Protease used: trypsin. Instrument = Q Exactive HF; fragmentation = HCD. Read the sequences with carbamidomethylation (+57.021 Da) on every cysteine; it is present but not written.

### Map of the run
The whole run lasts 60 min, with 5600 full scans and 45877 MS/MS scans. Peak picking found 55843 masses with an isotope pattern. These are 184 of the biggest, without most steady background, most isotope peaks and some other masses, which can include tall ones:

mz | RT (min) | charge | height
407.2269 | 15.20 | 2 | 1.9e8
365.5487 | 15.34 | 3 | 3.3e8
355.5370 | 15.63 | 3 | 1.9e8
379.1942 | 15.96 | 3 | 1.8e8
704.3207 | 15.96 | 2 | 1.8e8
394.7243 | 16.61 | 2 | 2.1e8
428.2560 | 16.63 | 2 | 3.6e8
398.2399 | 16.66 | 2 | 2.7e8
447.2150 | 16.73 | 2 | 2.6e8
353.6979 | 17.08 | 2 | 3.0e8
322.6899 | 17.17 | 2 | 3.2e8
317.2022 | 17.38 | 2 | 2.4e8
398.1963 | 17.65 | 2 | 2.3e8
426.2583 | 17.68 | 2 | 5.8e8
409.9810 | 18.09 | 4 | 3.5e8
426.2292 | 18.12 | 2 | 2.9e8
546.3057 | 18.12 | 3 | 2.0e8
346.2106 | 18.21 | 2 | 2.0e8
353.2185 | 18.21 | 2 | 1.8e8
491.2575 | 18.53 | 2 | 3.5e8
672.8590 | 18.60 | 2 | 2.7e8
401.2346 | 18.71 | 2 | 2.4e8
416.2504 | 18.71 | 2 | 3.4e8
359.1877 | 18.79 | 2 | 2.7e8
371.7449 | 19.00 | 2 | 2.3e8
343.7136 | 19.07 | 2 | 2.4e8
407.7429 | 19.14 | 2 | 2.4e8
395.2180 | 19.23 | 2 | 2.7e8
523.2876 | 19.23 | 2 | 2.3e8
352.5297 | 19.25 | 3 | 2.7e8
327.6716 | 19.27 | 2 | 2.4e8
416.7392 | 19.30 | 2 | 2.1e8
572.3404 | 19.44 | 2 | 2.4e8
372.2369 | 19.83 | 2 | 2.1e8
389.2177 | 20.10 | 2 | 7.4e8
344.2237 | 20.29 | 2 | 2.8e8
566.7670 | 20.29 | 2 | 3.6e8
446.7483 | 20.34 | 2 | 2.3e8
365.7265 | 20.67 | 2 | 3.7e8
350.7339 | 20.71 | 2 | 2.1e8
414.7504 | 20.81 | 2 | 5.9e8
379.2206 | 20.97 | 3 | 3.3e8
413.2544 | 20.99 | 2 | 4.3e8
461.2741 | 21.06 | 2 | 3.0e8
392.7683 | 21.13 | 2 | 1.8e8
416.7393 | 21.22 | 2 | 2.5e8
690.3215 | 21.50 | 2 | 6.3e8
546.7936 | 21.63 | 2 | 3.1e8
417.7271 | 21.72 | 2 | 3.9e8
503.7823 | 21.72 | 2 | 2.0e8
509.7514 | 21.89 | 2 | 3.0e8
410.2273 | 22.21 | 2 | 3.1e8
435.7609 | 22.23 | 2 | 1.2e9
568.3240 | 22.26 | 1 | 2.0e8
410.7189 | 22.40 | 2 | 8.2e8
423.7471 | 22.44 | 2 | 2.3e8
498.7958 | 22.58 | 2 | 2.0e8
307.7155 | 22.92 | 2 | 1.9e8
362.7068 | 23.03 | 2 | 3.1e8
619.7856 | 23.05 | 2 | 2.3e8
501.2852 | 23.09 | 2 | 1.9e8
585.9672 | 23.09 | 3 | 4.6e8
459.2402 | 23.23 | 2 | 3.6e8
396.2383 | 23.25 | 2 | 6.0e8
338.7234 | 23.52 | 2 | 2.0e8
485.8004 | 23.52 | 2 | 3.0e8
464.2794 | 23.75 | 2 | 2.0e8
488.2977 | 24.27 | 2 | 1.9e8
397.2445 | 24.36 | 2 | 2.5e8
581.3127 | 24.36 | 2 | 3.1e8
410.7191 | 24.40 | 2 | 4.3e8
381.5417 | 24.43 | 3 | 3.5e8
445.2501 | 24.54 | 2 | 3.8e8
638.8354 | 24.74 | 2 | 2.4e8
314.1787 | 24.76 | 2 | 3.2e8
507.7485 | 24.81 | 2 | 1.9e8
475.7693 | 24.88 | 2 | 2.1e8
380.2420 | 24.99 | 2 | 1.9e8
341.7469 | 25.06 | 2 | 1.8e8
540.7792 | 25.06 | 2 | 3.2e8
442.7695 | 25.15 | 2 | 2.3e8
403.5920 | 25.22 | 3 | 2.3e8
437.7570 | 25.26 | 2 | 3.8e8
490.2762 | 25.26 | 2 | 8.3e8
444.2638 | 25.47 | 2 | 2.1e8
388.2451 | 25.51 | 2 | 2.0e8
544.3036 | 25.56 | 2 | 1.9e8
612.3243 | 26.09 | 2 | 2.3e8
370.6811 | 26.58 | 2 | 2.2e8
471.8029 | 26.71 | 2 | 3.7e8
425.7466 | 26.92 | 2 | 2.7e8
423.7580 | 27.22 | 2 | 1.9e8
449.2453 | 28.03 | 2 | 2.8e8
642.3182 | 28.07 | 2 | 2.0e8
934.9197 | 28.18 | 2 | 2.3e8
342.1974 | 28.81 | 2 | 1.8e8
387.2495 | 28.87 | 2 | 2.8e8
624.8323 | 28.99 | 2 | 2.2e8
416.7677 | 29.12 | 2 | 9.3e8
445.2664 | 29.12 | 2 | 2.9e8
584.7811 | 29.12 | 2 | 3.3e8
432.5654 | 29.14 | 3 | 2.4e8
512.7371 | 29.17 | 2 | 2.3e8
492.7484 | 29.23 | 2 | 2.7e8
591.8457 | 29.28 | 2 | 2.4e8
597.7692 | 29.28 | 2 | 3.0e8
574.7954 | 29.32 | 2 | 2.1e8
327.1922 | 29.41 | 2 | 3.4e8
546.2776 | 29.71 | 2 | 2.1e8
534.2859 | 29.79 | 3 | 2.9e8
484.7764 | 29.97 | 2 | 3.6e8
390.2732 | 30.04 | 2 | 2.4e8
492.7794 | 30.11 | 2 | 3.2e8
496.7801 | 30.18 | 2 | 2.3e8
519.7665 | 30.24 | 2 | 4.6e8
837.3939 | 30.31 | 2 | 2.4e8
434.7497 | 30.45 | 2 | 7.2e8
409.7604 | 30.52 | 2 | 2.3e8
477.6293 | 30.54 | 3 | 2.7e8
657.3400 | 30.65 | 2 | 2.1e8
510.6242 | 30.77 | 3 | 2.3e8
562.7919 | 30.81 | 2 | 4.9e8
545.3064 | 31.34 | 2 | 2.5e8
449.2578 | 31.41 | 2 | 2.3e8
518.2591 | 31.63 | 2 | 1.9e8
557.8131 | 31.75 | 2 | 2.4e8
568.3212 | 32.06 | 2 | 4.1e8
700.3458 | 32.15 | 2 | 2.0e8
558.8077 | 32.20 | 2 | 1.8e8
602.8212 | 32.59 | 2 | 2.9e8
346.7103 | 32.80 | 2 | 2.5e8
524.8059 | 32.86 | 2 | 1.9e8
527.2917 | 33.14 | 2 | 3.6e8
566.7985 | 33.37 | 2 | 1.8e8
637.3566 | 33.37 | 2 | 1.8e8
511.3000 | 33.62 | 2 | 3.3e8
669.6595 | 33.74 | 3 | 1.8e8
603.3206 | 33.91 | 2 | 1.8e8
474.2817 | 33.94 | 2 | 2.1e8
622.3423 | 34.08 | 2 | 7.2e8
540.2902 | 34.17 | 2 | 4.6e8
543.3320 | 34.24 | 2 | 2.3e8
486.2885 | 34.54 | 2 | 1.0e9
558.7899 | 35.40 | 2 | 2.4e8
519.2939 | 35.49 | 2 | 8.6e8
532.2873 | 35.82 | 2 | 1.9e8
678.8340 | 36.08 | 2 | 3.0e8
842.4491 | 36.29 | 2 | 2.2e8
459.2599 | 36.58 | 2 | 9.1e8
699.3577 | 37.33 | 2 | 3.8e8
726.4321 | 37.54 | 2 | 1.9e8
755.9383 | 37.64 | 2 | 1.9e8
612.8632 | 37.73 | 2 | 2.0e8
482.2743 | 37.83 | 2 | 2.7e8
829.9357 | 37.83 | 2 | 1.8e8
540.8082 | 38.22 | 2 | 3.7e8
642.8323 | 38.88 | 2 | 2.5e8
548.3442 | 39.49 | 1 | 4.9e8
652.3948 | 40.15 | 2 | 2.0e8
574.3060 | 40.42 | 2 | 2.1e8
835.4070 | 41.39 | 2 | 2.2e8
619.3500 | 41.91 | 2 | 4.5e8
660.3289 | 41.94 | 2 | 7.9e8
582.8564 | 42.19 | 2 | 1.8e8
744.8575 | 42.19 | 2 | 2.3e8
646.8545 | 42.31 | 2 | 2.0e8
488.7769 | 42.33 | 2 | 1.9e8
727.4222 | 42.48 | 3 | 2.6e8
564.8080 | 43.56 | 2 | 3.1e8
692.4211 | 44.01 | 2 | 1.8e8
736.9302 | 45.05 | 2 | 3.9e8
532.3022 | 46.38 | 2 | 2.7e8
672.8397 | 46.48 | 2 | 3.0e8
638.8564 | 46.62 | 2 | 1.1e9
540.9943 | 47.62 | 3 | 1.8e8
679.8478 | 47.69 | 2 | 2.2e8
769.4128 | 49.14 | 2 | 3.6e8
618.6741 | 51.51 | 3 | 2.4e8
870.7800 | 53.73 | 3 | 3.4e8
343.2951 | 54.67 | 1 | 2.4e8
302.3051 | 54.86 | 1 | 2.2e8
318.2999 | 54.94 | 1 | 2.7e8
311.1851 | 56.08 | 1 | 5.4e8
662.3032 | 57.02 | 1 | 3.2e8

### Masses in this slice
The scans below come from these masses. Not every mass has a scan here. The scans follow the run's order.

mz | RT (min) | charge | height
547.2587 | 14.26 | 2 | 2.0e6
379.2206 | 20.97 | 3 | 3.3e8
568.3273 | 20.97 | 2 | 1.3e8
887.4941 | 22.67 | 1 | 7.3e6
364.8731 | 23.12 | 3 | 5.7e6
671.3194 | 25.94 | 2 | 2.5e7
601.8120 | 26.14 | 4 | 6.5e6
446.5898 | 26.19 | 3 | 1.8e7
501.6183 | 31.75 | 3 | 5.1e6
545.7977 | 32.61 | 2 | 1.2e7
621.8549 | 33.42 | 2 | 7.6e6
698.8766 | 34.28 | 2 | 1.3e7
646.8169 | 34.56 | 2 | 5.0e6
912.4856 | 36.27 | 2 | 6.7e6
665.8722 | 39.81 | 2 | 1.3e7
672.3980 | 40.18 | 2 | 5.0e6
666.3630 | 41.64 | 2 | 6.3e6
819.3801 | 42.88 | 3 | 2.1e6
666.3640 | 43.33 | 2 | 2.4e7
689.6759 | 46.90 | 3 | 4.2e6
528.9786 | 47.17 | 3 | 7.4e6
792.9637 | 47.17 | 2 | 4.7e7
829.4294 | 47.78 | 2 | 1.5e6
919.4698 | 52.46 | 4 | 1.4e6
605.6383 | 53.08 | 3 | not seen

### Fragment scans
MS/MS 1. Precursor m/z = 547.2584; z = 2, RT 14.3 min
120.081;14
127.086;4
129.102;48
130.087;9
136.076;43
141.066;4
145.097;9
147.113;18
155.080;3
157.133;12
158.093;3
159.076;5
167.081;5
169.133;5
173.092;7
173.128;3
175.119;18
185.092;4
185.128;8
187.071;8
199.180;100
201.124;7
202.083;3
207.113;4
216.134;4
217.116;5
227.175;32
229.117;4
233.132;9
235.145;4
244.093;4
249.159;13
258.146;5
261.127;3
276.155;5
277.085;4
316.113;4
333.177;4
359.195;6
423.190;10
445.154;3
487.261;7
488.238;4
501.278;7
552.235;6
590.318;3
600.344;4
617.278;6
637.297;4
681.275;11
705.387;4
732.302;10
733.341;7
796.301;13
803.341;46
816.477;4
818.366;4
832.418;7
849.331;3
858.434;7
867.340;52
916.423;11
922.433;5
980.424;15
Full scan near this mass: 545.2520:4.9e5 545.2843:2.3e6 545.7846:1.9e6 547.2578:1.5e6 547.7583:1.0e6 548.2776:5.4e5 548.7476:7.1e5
Matches:
1) ILADEEM[+15.9949]EK [0.99]
Labelled peaks:
| m/z | ion |
|---|---|
| 129.102 | y_1-H2O |
| 130.087 | y_1-NH3 |
| 147.113 | y_1 |
| 157.133 | int(LA-CO) |
| 159.076 | int(AD-CO) |
| 185.128 | int(LA) |
| 187.071 | int(AD) |
| 199.180 | a_2 |
| 227.175 | b_2 |
| 258.146 | y_2-H2O |
| 276.155 | y_2 |
| 277.085 | int(EM[+15.9949]) |
| 316.113 | int(ADE) |
| 359.195 | y_3-CH4SO |
| 423.190 | y_3 |
| 445.154 | int(ADEE) |
| 488.238 | y_4-CH4SO |
| 552.235 | y_4 |
| 617.278 | y_5-CH4SO |
| 681.275 | y_5 |
| 732.302 | y_6-CH4SO |
| 796.301 | y_6 |
| 803.341 | y_7-CH4SO |
| 818.366 | b_7 |
| 849.331 | y_7-H2O |
| 867.340 | y_7 |
| 916.423 | y_8-CH4SO |
| 980.424 | y_8 |

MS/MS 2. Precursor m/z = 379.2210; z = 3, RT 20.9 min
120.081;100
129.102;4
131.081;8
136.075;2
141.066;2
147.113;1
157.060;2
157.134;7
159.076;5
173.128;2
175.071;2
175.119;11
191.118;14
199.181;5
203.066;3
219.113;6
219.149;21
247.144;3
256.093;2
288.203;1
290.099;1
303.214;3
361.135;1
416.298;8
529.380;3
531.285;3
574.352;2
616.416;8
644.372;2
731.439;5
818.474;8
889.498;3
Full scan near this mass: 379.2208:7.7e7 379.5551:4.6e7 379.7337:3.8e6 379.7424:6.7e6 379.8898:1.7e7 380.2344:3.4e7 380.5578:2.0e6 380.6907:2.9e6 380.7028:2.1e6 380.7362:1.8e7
Matches:
1) VFASDSIIKR [0.99]
Labelled peaks:
| m/z | ion |
|---|---|
| 120.081 | Imm-F |
| 131.081 | int(AS-CO) |
| 141.066 | int(AS-H2O) |
| 159.076 | int(AS) |
| 175.071 | int(SD-CO) |
| 175.119 | y_1 |
| 191.118 | int(FA-CO) |
| 203.066 | int(SD) |
| 219.113 | int(FA) |
| 219.149 | a_2 |
| 247.144 | b_2 |
| 290.099 | int(SDS) |
| 303.214 | y_2 |
| 361.135 | int(ASDS) |
| 416.298 | y_3 |
| 529.380 | y_4 |
| 616.416 | y_5 |
| 731.439 | y_6 |
| 818.474 | y_7 |
| 889.498 | y_8 |

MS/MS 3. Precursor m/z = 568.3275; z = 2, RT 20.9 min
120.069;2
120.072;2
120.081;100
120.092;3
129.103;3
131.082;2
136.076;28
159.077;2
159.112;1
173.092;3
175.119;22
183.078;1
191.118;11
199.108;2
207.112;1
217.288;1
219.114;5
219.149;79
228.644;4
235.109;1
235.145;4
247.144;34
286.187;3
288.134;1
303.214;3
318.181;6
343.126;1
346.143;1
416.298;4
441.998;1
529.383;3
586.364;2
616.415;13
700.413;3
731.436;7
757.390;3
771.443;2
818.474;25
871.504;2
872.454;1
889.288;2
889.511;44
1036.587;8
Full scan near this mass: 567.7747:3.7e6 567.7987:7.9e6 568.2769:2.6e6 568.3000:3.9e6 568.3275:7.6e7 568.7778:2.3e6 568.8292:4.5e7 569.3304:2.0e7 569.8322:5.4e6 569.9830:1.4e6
Same neutral mass as scan 2, at another charge and at about the same time. Recurring here: that scan's y_1, y_2, y_3, y_4, y_5, y_6, y_7 and y_8.
Matches:
1) VFASDSIIKR [0.99]
Labelled peaks:
| m/z | ion |
|---|---|
| 120.081 | Imm-F |
| 131.082 | int(AS-CO) |
| 159.077 | int(AS) |
| 175.119 | y_1 |
| 191.118 | int(FA-CO) |
| 219.114 | int(FA) |
| 219.149 | a_2 |
| 247.144 | b_2 |
| 286.187 | y_2-NH3 |
| 303.214 | y_2 |
| 318.181 | b_3 |
| 416.298 | y_3 |
| 529.383 | y_4 |
| 616.415 | y_5 |
| 731.436 | y_6 |
| 818.474 | y_7 |
| 871.504 | y_8-H2O |
| 889.511 | y_8 |
| 1036.587 | y_9 |

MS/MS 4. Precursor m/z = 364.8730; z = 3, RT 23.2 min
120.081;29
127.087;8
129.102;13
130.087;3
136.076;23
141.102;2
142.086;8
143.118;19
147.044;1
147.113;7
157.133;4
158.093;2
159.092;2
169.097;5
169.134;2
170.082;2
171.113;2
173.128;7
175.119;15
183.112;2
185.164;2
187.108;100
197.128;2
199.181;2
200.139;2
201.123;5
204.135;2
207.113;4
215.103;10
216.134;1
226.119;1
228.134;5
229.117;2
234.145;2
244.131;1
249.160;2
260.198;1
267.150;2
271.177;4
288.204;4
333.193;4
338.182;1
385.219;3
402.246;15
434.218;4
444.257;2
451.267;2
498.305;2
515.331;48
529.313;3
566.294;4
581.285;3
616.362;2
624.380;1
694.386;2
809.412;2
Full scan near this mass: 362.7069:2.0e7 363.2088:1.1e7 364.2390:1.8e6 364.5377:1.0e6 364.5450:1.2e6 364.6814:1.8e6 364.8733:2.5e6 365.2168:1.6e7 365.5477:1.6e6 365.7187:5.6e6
Matches:
1) GLIDKDLYR [0.99]
Labelled peaks:
| m/z | ion |
|---|---|
| 136.076 | Imm-Y |
| 143.118 | a_2 |
| 158.093 | y_1-NH3 |
| 171.113 | b_2 |
| 175.119 | y_1 |
| 338.182 | y_2 |
| 451.267 | y_3 |
| 566.294 | y_4 |
| 694.386 | y_5 |
| 809.412 | y_6 |

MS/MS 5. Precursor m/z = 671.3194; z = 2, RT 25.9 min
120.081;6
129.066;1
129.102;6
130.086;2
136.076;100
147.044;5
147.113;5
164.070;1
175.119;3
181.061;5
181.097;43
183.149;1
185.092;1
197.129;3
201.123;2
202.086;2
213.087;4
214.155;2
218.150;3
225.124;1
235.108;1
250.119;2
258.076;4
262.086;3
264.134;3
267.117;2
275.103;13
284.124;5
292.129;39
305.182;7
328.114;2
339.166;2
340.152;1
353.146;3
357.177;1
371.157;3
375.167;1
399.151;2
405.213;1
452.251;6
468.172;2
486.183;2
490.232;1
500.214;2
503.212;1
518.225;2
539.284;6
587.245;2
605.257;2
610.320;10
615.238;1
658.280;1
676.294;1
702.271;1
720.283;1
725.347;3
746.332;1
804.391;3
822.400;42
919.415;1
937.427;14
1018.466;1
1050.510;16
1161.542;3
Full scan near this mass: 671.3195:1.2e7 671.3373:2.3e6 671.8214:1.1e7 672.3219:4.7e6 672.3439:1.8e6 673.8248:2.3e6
Matches:
1) YQIDPDASFSAK [0.99]
Labelled peaks:
| m/z | ion |
|---|---|
| 120.081 | Imm-F |
| 129.102 | y_1-H2O |
| 130.086 | y_1-NH3 |
| 136.076 | Imm-Y |
| 147.113 | y_1 |
| 185.092 | int(DP-CO) |
| 201.123 | y_2-NH3 |
| 213.087 | int(DP) |
| 218.150 | y_2 |
| 235.108 | int(SF) |
| 264.134 | a_2 |
| 275.103 | b_2-NH3 |
| 284.124 | int(PDA) |
| 292.129 | b_2 |
| 305.182 | y_3 |
| 328.114 | int(DPD) |
| 357.177 | int(QID) |
| 371.157 | int(PDAS) |
| 399.151 | int(DPDA) |
| 405.213 | b_3 |
| 452.251 | y_4 |
| 503.212 | b_4-NH3 |
| 518.225 | int(PDASF) |
| 539.284 | y_5 |
| 605.257 | int(PDASFS) |
| 610.320 | y_6 |
| 725.347 | y_7 |
| 804.391 | y_8-H2O |
| 822.400 | y_8 |
| 919.415 | y_9-H2O |
| 937.427 | y_9 |
| 1050.510 | y_10 |
| 1161.542 | y_11-NH3 |

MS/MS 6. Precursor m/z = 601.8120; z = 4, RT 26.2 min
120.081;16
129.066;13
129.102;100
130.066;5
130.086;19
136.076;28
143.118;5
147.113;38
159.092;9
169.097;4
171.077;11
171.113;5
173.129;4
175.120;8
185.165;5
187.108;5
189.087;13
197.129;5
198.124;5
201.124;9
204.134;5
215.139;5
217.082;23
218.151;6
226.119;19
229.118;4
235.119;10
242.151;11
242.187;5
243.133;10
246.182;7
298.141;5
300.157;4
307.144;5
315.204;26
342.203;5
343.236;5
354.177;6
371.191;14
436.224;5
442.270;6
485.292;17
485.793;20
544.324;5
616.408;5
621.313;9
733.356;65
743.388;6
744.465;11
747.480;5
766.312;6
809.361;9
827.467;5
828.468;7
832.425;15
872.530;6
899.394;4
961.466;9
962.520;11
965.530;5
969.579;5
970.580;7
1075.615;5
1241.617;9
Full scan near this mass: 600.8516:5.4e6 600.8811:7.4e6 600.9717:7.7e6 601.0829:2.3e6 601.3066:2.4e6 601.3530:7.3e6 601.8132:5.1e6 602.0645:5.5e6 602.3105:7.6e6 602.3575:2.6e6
Matches:
1) IKPHLMSQDLPEDWDKQPVK [0.90]
Labelled peaks:
| m/z | ion |
|---|---|
| 129.102 | y_1-H2O |
| 130.086 | y_1-NH3 |
| 147.113 | y_1 |
| 159.092 | Imm-W |
| 242.187 | b_2 |
| 246.182 | y_2 |
| 343.236 | y_3 |
| 621.313 | y_10++ |
| 1241.617 | y_10 |

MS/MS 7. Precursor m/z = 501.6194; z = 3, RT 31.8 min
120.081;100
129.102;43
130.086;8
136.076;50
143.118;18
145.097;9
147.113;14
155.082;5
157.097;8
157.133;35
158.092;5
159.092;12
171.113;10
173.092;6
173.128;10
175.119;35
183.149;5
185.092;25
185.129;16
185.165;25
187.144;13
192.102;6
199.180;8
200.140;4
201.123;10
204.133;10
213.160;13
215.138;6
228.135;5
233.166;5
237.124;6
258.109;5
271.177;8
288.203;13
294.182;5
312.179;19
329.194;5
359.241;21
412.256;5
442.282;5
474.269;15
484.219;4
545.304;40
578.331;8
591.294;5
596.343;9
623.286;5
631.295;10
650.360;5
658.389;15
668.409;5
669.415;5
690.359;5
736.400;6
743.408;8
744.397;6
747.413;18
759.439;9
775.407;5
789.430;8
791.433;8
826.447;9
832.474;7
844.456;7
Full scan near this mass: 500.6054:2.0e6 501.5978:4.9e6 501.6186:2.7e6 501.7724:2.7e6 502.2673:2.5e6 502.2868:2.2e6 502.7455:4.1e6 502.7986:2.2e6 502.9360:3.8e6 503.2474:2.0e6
Matches:
1) KVSPPSFTIADAIR with an M+1 precursor [0.99]
Labelled peaks:
| m/z | ion |
|---|---|
| 120.081 | Imm-F |
| 158.092 | y_1-NH3 |
| 175.119 | y_1 |
| 258.109 | int(ADA) |
| 271.177 | y_2-NH3 |
| 288.203 | y_2 |
| 359.241 | y_3 |
| 412.256 | b_4 |
| 474.269 | y_4 |
| 545.304 | y_5 |
| 578.331 | b_6-H2O |
| 596.343 | b_6 |
| 658.389 | y_6 |
| 743.408 | b_7 |
| 759.439 | y_7 |
| 826.447 | b_8-H2O |
| 844.456 | b_8 |

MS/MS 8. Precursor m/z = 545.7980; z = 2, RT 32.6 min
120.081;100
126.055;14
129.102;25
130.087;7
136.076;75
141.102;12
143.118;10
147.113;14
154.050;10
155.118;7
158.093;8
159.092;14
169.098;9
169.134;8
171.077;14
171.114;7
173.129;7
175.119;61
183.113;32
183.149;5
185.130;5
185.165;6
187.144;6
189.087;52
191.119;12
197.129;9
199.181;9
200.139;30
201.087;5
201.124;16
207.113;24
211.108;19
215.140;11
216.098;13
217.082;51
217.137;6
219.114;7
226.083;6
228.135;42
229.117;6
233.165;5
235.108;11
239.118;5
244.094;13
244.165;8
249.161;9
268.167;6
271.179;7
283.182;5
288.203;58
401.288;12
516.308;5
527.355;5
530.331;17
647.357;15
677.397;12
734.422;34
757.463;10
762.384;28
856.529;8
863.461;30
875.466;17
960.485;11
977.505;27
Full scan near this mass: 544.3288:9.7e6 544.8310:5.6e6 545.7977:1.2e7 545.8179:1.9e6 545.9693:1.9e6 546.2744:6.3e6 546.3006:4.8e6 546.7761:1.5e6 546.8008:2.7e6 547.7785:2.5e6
Matches:
1) INEGFELLR [0.99]
Labelled peaks:
| m/z | ion |
|---|---|
| 120.081 | Imm-F |
| 158.093 | y_1-NH3 |
| 175.119 | y_1 |
| 200.139 | a_2 |
| 211.108 | b_2-NH3 |
| 216.098 | int(NE-CO) |
| 226.083 | int(NE-H2O) |
| 228.135 | b_2 |
| 244.094 | int(NE) |
| 271.179 | y_2-NH3 |
| 288.203 | y_2 |
| 401.288 | y_3 |
| 530.331 | y_4 |
| 677.397 | y_5 |
| 734.422 | y_6 |
| 863.461 | y_7 |
| 960.485 | y_8-NH3 |
| 977.505 | y_8 |

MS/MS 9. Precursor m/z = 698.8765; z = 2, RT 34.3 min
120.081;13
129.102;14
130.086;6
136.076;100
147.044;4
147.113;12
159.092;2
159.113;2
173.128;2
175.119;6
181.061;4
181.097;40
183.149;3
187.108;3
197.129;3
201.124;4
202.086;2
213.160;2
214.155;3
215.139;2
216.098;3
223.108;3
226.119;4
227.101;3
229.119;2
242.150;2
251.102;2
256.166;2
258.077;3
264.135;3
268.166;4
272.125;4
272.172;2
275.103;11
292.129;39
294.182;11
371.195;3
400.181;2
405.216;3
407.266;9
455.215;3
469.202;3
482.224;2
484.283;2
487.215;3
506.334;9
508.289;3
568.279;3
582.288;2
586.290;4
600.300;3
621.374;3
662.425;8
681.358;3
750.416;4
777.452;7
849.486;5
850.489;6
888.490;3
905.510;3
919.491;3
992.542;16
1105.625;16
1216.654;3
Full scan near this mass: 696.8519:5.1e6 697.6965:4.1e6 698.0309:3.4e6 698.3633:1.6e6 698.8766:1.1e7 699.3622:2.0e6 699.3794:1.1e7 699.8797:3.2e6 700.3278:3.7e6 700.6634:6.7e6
Matches:
1) YQLSQDGVVLFK [0.99]
Labelled peaks:
| m/z | ion |
|---|---|
| 120.081 | Imm-F |
| 129.102 | y_1-H2O |
| 130.086 | y_1-NH3 |
| 136.076 | Imm-Y |
| 147.113 | y_1 |
| 173.128 | int(LS-CO) |
| 201.124 | int(LS) |
| 213.160 | int(VL) |
| 214.155 | int(QL-CO) |
| 216.098 | int(SQ) |
| 242.150 | int(QL) |
| 256.166 | int(GVV) |
| 264.135 | a_2 |
| 272.125 | int(DGV) |
| 275.103 | b_2-NH3 |
| 292.129 | b_2 |
| 294.182 | y_2 |
| 371.195 | int(DGVV) |
| 400.181 | int(QDGV) |
| 405.216 | b_3 |
| 407.266 | y_3 |
| 506.334 | y_4 |
| 662.425 | y_6 |
| 777.452 | y_7 |
| 888.490 | y_8-NH3 |
| 905.510 | y_8 |
| 992.542 | y_9 |
| 1105.625 | y_10 |
| 1216.654 | y_11-NH3 |

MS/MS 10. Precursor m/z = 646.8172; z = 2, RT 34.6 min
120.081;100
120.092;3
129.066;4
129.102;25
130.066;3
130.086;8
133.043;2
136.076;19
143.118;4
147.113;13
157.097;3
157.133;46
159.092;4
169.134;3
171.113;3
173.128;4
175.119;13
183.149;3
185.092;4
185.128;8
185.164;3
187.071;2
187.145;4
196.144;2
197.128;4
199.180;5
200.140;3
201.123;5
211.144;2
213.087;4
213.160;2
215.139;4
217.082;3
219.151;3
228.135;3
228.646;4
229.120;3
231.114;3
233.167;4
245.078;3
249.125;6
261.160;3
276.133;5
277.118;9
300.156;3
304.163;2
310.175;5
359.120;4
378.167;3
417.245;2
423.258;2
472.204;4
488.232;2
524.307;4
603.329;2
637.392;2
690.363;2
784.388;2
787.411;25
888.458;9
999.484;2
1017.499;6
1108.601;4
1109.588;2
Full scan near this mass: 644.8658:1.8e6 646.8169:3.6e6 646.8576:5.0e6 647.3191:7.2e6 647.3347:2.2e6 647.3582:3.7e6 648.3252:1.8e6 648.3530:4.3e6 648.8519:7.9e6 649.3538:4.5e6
Matches:
1) GAFETPSWLER [0.99]
Labelled peaks:
| m/z | ion |
|---|---|
| 120.081 | Imm-F |
| 129.066 | b_2 |
| 159.092 | Imm-W |
| 175.119 | y_1 |
| 276.133 | b_3 |
| 304.163 | y_2 |
| 378.167 | int(FET) |
| 417.245 | y_3 |
| 603.329 | y_4 |
| 690.363 | y_5 |
| 787.411 | y_6 |
| 888.458 | y_7 |
| 999.484 | y_8-H2O |
| 1017.499 | y_8 |

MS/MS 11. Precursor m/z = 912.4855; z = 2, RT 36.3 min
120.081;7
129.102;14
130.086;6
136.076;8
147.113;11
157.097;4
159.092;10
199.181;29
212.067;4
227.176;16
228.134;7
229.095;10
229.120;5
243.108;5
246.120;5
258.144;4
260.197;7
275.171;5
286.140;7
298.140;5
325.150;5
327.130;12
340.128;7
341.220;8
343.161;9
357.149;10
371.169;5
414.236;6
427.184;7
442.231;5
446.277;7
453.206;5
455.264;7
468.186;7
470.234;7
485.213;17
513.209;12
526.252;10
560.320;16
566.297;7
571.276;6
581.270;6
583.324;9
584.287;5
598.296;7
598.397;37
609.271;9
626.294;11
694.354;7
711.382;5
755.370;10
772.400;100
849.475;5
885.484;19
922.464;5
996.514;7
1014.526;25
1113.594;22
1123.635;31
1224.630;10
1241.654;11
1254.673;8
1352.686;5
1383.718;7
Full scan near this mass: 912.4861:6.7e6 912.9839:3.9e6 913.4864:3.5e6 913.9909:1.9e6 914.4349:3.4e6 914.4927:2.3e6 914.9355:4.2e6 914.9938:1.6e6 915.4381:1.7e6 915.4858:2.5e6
Matches:
1) IINNQQVEIPDNWLK [0.99]
Labelled peaks:
| m/z | ion |
|---|---|
| 129.102 | y_1-H2O |
| 130.086 | y_1-NH3 |
| 147.113 | y_1 |
| 159.092 | Imm-W |
| 199.181 | a_2 |
| 227.176 | b_2 |
| 228.134 | int(IN) |
| 229.095 | int(NN) |
| 229.120 | int(VE) |
| 243.108 | int(NQ) |
| 260.197 | y_2 |
| 327.130 | int(PDN) |
| 341.220 | b_3 |
| 371.169 | int(NQQ) |
| 446.277 | y_3 |
| 455.264 | b_4 |
| 470.234 | int(INNQ) |
| 485.213 | int(NNQQ) |
| 513.209 | int(PDNW) |
| 560.320 | y_4 |
| 566.297 | b_5-NH3 |
| 583.324 | b_5 |
| 626.294 | int(PDNWL) |
| 694.354 | b_6-NH3 |
| 711.382 | b_6 |
| 755.370 | y_6-NH3 |
| 772.400 | y_6 |
| 885.484 | y_7 |
| 922.464 | b_8-NH3 |
| 996.514 | y_8-H2O |
| 1014.526 | y_8 |
| 1113.594 | y_9 |
| 1224.630 | y_10-NH3 |
| 1241.654 | y_10 |
| 1352.686 | y_11-NH3 |
Likely interfering peptide: GDLGVEMPAEEVPLIQK (2+), giving y_2 275.171, b_3 286.140, b_4 343.161, b_5 442.231, b_6 571.276, y_5 598.397, y_10 1123.635, y_11 1254.673, y_12 1383.718

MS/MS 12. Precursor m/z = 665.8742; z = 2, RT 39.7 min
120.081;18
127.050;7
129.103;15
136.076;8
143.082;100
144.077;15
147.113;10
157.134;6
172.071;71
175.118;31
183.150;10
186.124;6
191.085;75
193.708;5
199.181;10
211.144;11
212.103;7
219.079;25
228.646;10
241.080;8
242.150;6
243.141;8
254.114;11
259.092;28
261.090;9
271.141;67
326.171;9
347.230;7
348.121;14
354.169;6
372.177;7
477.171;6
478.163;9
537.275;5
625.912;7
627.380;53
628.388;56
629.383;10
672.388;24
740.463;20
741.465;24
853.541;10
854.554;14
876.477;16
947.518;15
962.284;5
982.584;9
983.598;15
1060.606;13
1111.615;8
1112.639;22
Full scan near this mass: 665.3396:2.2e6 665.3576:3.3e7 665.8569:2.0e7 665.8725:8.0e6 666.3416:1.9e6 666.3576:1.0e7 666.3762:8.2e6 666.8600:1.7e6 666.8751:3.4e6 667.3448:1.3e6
Matches:
1) NGVLAGFPLDSLK [0.99]
Labelled peaks:
| m/z | ion |
|---|---|
| 120.081 | Imm-F |
| 129.103 | y_1-H2O |
| 144.077 | a_2 |
| 147.113 | y_1 |
| 172.071 | b_2 |
| 242.150 | int(LAG) |
| 243.141 | a_3 |
| 254.114 | b_3-NH3 |
| 271.141 | b_3 |
| 326.171 | int(PLD) |
| 347.230 | y_3 |
| 672.388 | y_6 |
| 876.477 | y_8 |
| 947.518 | y_9 |
| 1060.606 | y_10 |

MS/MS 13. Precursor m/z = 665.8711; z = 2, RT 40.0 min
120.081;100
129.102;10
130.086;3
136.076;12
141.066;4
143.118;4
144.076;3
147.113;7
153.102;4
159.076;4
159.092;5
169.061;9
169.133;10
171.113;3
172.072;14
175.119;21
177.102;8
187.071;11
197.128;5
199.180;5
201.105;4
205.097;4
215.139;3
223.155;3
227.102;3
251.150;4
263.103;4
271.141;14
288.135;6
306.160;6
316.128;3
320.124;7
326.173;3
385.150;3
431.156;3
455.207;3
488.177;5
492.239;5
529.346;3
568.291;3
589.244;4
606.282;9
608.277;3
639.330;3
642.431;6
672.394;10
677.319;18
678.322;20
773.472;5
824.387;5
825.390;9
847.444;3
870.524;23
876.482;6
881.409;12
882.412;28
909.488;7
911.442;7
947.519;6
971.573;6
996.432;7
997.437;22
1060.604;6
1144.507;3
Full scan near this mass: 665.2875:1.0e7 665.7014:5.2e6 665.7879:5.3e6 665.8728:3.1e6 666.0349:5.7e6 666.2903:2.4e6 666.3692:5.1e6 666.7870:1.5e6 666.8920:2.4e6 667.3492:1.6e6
The same precursor as scan 12 and at about the same time. Shared peaks include that scan's b_2, b_3, y_1, y_6, y_8, y_9 and y_10.
Matches:
1) NGVLAGFPLDSLK [0.99]
Labelled peaks:
| m/z | ion |
|---|---|
| 120.081 | Imm-F |
| 129.102 | y_1-H2O |
| 130.086 | y_1-NH3 |
| 144.076 | a_2 |
| 147.113 | y_1 |
| 172.072 | b_2 |
| 271.141 | b_3 |
| 326.173 | int(PLD) |
| 672.394 | y_6 |
| 876.482 | y_8 |
| 947.519 | y_9 |
| 1060.604 | y_10 |
Likely interfering peptide: HLGM[+15.9949]IAGGTGITPMLQLIR (3+), giving y_1 175.119, b_2 251.150, b_4 455.207, y_4 529.346, b_5 568.291, b_6 639.330, y_5 642.431, y_6 773.472, y_7 870.524, b_10 911.442, y_8 971.573

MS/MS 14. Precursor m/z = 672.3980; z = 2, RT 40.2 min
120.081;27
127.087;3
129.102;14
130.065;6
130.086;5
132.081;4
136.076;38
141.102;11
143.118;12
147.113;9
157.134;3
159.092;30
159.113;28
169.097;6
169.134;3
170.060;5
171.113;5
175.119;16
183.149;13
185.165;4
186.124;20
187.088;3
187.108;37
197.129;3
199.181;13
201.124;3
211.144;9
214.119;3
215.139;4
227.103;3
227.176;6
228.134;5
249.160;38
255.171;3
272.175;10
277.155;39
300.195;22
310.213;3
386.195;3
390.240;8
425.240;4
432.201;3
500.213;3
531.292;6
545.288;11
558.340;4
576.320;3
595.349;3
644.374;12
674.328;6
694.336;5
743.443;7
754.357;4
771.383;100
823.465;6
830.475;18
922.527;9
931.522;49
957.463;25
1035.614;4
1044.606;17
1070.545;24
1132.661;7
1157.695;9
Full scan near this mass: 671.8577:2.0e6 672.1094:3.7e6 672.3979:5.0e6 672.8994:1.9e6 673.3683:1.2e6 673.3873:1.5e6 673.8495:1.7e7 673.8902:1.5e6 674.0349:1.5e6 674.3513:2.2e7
Matches:
1) SVLITSVLNLER [0.99]
Labelled peaks:
| m/z | ion |
|---|---|
| 159.113 | a_2 |
| 169.097 | b_2-H2O |
| 175.119 | y_1 |
| 187.108 | b_2 |
| 300.195 | b_3 |
| 531.292 | y_4 |
| 644.374 | y_5 |
| 743.443 | y_6 |
| 830.475 | y_7 |
| 931.522 | y_8 |
| 1044.606 | y_9 |
| 1157.695 | y_10 |

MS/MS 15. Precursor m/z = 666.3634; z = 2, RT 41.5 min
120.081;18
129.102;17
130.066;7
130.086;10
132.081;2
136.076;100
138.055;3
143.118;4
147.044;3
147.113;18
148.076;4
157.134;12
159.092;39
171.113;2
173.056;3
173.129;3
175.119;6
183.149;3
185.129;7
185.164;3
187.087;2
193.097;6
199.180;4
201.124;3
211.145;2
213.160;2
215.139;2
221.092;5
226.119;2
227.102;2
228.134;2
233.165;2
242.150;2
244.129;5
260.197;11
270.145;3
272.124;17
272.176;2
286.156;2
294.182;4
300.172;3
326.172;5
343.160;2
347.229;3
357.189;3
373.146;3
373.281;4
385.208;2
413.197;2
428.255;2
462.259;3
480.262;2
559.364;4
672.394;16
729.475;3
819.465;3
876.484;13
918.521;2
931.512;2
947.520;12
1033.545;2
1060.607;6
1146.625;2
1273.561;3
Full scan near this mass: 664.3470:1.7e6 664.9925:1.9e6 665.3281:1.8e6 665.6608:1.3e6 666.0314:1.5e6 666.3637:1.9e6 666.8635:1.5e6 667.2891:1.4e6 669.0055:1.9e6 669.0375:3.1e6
Relative to scan 12, the neutral mass is about 0.98 Da heavier. Recurring here: scan 12's y_1, y_3, y_6, y_8, y_9 and y_10. Shifted by that mass: scan 12's b_2 to 173.056, b_3 to 272.124.
Matches:
1) N[+0.9840]GVLAGFPLDSLK [0.98]
Labelled peaks:
| m/z | ion |
|---|---|
| 120.081 | Imm-F |
| 129.102 | y_1-H2O |
| 130.086 | y_1-NH3 |
| 147.113 | y_1 |
| 173.056 | b_2 |
| 242.150 | int(LAG) |
| 244.129 | a_3 |
| 260.197 | y_2 |
| 272.124 | b_3 |
| 326.172 | int(PLD) |
| 347.229 | y_3 |
| 385.208 | b_4 |
| 462.259 | y_4 |
| 672.394 | y_6 |
| 819.465 | y_7 |
| 876.484 | y_8 |
| 947.520 | y_9 |
| 1060.607 | y_10 |

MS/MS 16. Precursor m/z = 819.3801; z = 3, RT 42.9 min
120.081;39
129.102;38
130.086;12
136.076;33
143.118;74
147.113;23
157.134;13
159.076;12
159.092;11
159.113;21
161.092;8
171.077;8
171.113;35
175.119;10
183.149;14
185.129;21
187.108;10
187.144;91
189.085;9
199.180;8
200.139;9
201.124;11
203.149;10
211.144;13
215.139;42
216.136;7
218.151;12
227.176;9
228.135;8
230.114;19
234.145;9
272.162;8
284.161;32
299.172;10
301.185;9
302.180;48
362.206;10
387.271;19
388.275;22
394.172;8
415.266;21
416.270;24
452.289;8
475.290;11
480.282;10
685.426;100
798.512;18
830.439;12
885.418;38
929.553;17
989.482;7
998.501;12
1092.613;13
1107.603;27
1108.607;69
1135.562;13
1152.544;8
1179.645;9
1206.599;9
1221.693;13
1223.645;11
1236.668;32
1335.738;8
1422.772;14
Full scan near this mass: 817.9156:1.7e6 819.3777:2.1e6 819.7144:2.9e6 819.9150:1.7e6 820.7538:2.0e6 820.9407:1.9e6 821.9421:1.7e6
Matches:
1) AVTSTDAMTADWAHLPYEFMAK [0.90]
Labelled peaks:
| m/z | ion |
|---|---|
| 120.081 | Imm-F |
| 129.102 | y_1-H2O |
| 130.086 | y_1-NH3 |
| 136.076 | Imm-Y |
| 143.118 | a_2 |
| 147.113 | y_1 |
| 159.092 | Imm-W |
| 171.113 | b_2 |
| 200.139 | y_2-H2O |
| 201.124 | y_2-NH3 |
| 218.151 | y_2 |
| 272.162 | b_3 |
| 885.418 | y_7 |
| 998.501 | y_8 |
| 1135.562 | y_9 |
| 1206.599 | y_10 |

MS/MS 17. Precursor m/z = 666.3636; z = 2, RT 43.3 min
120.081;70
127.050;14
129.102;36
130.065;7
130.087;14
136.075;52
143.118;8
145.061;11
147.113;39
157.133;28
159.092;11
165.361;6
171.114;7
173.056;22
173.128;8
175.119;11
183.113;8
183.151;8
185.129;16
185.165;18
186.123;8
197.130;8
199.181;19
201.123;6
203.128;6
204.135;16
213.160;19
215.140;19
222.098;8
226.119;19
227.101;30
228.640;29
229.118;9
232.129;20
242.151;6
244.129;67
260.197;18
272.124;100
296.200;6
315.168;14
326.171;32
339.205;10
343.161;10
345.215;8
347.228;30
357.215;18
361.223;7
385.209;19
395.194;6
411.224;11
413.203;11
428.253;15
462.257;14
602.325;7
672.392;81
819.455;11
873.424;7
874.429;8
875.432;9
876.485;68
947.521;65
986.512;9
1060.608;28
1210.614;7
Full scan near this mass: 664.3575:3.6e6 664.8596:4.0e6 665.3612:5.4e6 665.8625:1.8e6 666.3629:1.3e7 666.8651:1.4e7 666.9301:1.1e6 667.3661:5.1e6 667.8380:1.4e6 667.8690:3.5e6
The same precursor as scan 15, but 2 min later. The peaks in common include that scan's y_2, y_3, y_4, y_6, y_7, y_8, y_9 and y_10.
Matches:
1) N[+0.9840]GVLAGFPLDSLK [0.98]
Labelled peaks:
| m/z | ion |
|---|---|
| 120.081 | Imm-F |
| 129.102 | y_1-H2O |
| 130.087 | y_1-NH3 |
| 145.061 | a_2 |
| 147.113 | y_1 |
| 157.133 | int(LA-CO) |
| 173.056 | b_2 |
| 173.128 | int(SL-CO) |
| 183.113 | int(SL-H2O) |
| 185.129 | int(LA) |
| 185.165 | int(VL-CO) |
| 201.123 | int(SL) |
| 213.160 | int(VL) |
| 229.118 | int(LD) |
| 242.151 | int(LAG) |
| 244.129 | a_3 |
| 260.197 | y_2 |
| 272.124 | b_3 |
| 326.171 | int(PLD) |
| 347.228 | y_3 |
| 357.215 | a_4 |
| 385.209 | b_4 |
| 413.203 | int(PLDS) |
| 462.257 | y_4 |
| 672.392 | y_6 |
| 819.455 | y_7 |
| 876.485 | y_8 |
| 947.521 | y_9 |
| 1060.608 | y_10 |

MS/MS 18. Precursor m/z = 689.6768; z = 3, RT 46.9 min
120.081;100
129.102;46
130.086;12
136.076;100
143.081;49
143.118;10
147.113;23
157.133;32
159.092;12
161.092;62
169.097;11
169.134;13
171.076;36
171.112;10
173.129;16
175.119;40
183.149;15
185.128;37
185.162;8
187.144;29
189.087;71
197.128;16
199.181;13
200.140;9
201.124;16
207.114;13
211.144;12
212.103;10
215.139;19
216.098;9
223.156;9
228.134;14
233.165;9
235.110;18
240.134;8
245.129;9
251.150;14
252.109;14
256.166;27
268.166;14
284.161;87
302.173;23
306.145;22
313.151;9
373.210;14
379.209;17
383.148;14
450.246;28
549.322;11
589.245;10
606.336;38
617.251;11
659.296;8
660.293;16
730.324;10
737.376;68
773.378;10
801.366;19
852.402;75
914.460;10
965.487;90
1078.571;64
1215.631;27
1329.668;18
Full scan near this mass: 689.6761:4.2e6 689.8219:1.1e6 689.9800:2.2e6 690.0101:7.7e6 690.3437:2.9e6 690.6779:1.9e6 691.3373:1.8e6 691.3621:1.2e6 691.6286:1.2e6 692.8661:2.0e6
Matches:
1) STIAAYMNHLIDMGVAGFR [0.99]
Labelled peaks:
| m/z | ion |
|---|---|
| 120.081 | Imm-F |
| 136.076 | Imm-Y |
| 143.081 | int(AA) |
| 143.118 | int(VA-CO) |
| 157.133 | int(IA-CO) |
| 161.092 | a_2 |
| 171.076 | b_2-H2O |
| 171.112 | int(VA) |
| 175.119 | y_1 |
| 185.128 | int(IA) |
| 187.144 | int(TI-CO) |
| 189.087 | b_2 |
| 197.128 | int(TI-H2O) |
| 207.114 | int(AY-CO) |
| 215.139 | int(TI) |
| 223.156 | int(HL-CO) |
| 228.134 | int(GVA) |
| 235.110 | int(AY) |
| 251.150 | int(HL) |
| 252.109 | int(NH) |
| 256.166 | int(IAA) |
| 284.161 | b_3-H2O |
| 302.173 | b_3 |
| 306.145 | int(AAY) |
| 373.210 | b_4 |
| 379.209 | y_3 |
| 383.148 | int(MNH) |
| 450.246 | y_4 |
| 606.336 | y_6 |
| 737.376 | y_7 |
| 965.487 | y_9 |
| 1078.571 | y_10 |
| 1329.668 | y_12 |

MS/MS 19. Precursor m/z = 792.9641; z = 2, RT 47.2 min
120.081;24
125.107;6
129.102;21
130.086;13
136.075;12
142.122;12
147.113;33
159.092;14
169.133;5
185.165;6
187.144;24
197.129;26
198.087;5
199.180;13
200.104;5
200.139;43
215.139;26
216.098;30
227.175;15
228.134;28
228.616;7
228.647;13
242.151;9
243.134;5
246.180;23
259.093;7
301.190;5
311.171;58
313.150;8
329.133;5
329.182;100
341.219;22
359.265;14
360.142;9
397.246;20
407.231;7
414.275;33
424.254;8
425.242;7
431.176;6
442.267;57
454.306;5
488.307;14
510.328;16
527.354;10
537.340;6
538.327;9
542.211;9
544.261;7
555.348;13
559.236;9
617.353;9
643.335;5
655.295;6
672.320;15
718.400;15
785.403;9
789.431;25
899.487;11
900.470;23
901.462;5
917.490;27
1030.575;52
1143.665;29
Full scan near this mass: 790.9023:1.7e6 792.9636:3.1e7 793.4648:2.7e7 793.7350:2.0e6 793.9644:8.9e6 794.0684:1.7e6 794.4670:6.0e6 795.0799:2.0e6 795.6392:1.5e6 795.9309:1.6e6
Matches:
1) LTNLLIQATEELVK [0.99]
Labelled peaks:
| m/z | ion |
|---|---|
| 129.102 | y_1-H2O |
| 130.086 | y_1-NH3 |
| 147.113 | y_1 |
| 187.144 | a_2 |
| 197.129 | b_2-H2O |
| 198.087 | int(TN-H2O) |
| 199.180 | int(LL-CO) |
| 200.104 | int(QA) |
| 200.139 | int(NL-CO) |
| 215.139 | b_2 |
| 216.098 | int(TN) |
| 227.175 | int(LL) |
| 228.134 | int(NL) |
| 242.151 | int(IQ) |
| 243.134 | int(EL) |
| 246.180 | y_2 |
| 259.093 | int(EE) |
| 301.190 | a_3 |
| 311.171 | b_3-H2O |
| 329.182 | b_3 |
| 341.219 | int(NLL) |
| 359.265 | y_3 |
| 360.142 | int(TEE) |
| 424.254 | b_4-H2O |
| 425.242 | b_4-NH3 |
| 431.176 | int(ATEE) |
| 442.267 | b_4 |
| 488.307 | y_4 |
| 527.354 | a_5 |
| 537.340 | b_5-H2O |
| 538.327 | b_5-NH3 |
| 555.348 | b_5 |
| 617.353 | y_5 |
| 718.400 | y_6 |
| 789.431 | y_7 |
| 899.487 | y_8-H2O |
| 900.470 | y_8-NH3 |
| 917.490 | y_8 |
| 1030.575 | y_9 |
| 1143.665 | y_10 |

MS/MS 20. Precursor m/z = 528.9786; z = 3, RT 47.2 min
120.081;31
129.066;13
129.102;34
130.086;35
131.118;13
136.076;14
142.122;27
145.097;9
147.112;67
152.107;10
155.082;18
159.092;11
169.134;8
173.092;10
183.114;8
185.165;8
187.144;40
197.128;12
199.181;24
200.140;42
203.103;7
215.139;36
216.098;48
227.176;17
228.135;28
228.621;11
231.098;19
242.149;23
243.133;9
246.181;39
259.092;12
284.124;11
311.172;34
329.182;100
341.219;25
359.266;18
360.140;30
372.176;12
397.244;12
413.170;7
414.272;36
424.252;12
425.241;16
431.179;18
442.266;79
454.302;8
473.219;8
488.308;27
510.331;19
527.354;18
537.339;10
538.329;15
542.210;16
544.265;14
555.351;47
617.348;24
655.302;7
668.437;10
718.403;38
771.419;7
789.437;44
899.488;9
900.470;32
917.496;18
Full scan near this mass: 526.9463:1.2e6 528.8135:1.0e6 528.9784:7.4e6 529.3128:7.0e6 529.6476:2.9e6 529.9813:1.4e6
Same neutral mass as scan 19, at another charge and at about the same time. Shared peaks include that scan's y_1, y_2, y_3, y_4, y_5, y_6, y_7 and y_8.
Matches:
1) LTNLLIQATEELVK [0.99]
Labelled peaks:
| m/z | ion |
|---|---|
| 129.102 | y_1-H2O |
| 130.086 | y_1-NH3 |
| 145.097 | int(AT-CO) |
| 147.112 | y_1 |
| 155.082 | int(AT-H2O) |
| 173.092 | int(AT) |
| 187.144 | a_2 |
| 197.128 | b_2-H2O |
| 199.181 | int(LL-CO) |
| 200.140 | int(NL-CO) |
| 203.103 | int(TE-CO) |
| 215.139 | b_2 |
| 216.098 | int(TN) |
| 227.176 | int(LL) |
| 228.135 | int(NL) |
| 231.098 | int(TE) |
| 242.149 | int(IQ) |
| 243.133 | int(EL) |
| 246.181 | y_2 |
| 259.092 | int(EE) |
| 311.172 | b_3-H2O |
| 329.182 | b_3 |
| 341.219 | int(NLL) |
| 359.266 | y_3 |
| 360.140 | int(TEE) |
| 372.176 | int(EEL) |
| 414.272 | a_4 |
| 424.252 | b_4-H2O |
| 425.241 | b_4-NH3 |
| 431.179 | int(ATEE) |
| 442.266 | b_4 |
| 454.302 | int(NLLI) |
| 488.308 | y_4 |
| 527.354 | a_5 |
| 537.339 | b_5-H2O |
| 538.329 | b_5-NH3 |
| 555.351 | b_5 |
| 617.348 | y_5 |
| 668.437 | b_6 |
| 718.403 | y_6 |
| 771.419 | y_7-H2O |
| 789.437 | y_7 |
| 899.488 | y_8-H2O |
| 900.470 | y_8-NH3 |
| 917.496 | y_8 |

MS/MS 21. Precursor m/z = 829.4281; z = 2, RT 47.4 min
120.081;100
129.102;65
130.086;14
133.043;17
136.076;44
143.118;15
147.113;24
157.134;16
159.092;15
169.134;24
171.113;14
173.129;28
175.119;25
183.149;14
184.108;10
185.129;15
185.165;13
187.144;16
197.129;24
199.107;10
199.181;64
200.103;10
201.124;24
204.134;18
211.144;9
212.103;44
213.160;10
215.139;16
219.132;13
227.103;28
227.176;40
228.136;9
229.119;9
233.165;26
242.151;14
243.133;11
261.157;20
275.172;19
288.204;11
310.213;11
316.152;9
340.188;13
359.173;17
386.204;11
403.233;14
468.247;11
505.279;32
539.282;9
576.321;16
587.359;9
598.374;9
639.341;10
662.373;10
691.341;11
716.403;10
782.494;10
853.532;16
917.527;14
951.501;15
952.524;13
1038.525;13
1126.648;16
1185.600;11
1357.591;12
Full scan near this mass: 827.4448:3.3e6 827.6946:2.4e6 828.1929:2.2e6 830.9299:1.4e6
Matches:
1) LFPNFSFLDAPFNK with an M+1 precursor [0.99]
Labelled peaks:
| m/z | ion |
|---|---|
| 120.081 | Imm-F |
| 129.102 | y_1-H2O |
| 130.086 | y_1-NH3 |
| 147.113 | y_1 |
| 233.165 | a_2 |
| 261.157 | b_2 |
| 359.173 | int(FPN) |
| 505.279 | y_4 |
| 576.321 | y_5 |
| 691.341 | y_6 |
| 951.501 | y_8 |
| 1038.525 | y_9 |
| 1185.600 | y_10 |

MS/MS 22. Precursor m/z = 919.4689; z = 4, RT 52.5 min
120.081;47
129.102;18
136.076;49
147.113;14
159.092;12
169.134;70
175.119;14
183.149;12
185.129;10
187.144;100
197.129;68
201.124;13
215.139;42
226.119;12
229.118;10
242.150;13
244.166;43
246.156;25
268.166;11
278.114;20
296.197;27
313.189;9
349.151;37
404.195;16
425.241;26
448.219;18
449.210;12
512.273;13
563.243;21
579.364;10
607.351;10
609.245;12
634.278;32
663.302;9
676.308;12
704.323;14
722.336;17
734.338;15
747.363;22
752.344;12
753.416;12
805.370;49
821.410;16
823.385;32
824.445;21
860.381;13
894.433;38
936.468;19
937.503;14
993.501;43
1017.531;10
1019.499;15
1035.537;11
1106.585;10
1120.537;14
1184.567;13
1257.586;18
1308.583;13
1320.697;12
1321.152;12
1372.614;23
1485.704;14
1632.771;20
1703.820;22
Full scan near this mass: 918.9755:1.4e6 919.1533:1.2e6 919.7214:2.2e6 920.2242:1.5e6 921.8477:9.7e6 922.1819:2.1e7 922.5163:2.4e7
Matches: no reliable match

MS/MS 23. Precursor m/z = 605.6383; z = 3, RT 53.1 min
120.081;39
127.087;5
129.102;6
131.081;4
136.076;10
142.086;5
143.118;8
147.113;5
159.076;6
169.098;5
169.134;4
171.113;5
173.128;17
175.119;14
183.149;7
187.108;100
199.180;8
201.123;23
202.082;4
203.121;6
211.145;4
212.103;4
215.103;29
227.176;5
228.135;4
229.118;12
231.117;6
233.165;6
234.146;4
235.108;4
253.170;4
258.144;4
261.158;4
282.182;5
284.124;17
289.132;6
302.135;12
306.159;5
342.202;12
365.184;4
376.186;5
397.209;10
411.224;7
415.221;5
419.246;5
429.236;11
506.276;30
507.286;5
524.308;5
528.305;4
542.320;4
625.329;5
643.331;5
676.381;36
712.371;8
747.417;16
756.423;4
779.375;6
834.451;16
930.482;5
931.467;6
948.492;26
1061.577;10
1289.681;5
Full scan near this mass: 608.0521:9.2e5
Matches: not identified
Some peaks fit a peptide that may have been co-isolated: DVSLIDLLNSAAVSIMR (3+), giving y_1 175.119, b_2 215.103, b_3 302.135, y_2 306.159, b_4 415.221, y_3 419.246, y_4 506.276, b_5 528.305, b_6 643.331, y_6 676.381, y_7 747.417, y_8 834.451, y_9 948.492, y_10 1061.577, y_12 1289.681

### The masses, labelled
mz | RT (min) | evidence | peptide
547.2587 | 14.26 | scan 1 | ILADEEM[+15.9949]EK
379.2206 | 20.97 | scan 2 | VFASDSIIKR
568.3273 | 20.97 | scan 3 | VFASDSIIKR
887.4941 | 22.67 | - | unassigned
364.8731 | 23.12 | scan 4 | GLIDKDLYR
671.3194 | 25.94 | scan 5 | YQIDPDASFSAK
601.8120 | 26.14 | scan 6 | IKPHLMSQDLPEDWDKQPVK
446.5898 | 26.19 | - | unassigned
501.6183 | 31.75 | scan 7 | KVSPPSFTIADAIR with an M+1 precursor
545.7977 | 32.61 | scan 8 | INEGFELLR
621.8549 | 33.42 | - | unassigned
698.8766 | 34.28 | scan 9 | YQLSQDGVVLFK
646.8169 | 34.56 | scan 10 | GAFETPSWLER
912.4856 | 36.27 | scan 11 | IINNQQVEIPDNWLK
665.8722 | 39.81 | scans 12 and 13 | NGVLAGFPLDSLK
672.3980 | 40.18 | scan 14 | SVLITSVLNLER
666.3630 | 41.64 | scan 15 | N[+0.9840]GVLAGFPLDSLK
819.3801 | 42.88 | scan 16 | AVTSTDAMTADWAHLPYEFMAK
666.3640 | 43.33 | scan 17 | N[+0.9840]GVLAGFPLDSLK
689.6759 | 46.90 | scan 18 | STIAAYMNHLIDMGVAGFR
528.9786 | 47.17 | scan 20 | LTNLLIQATEELVK
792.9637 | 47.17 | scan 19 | LTNLLIQATEELVK
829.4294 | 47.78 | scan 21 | LFPNFSFLDAPFNK with an M+1 precursor
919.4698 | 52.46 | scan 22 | unassigned
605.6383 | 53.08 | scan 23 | unassigned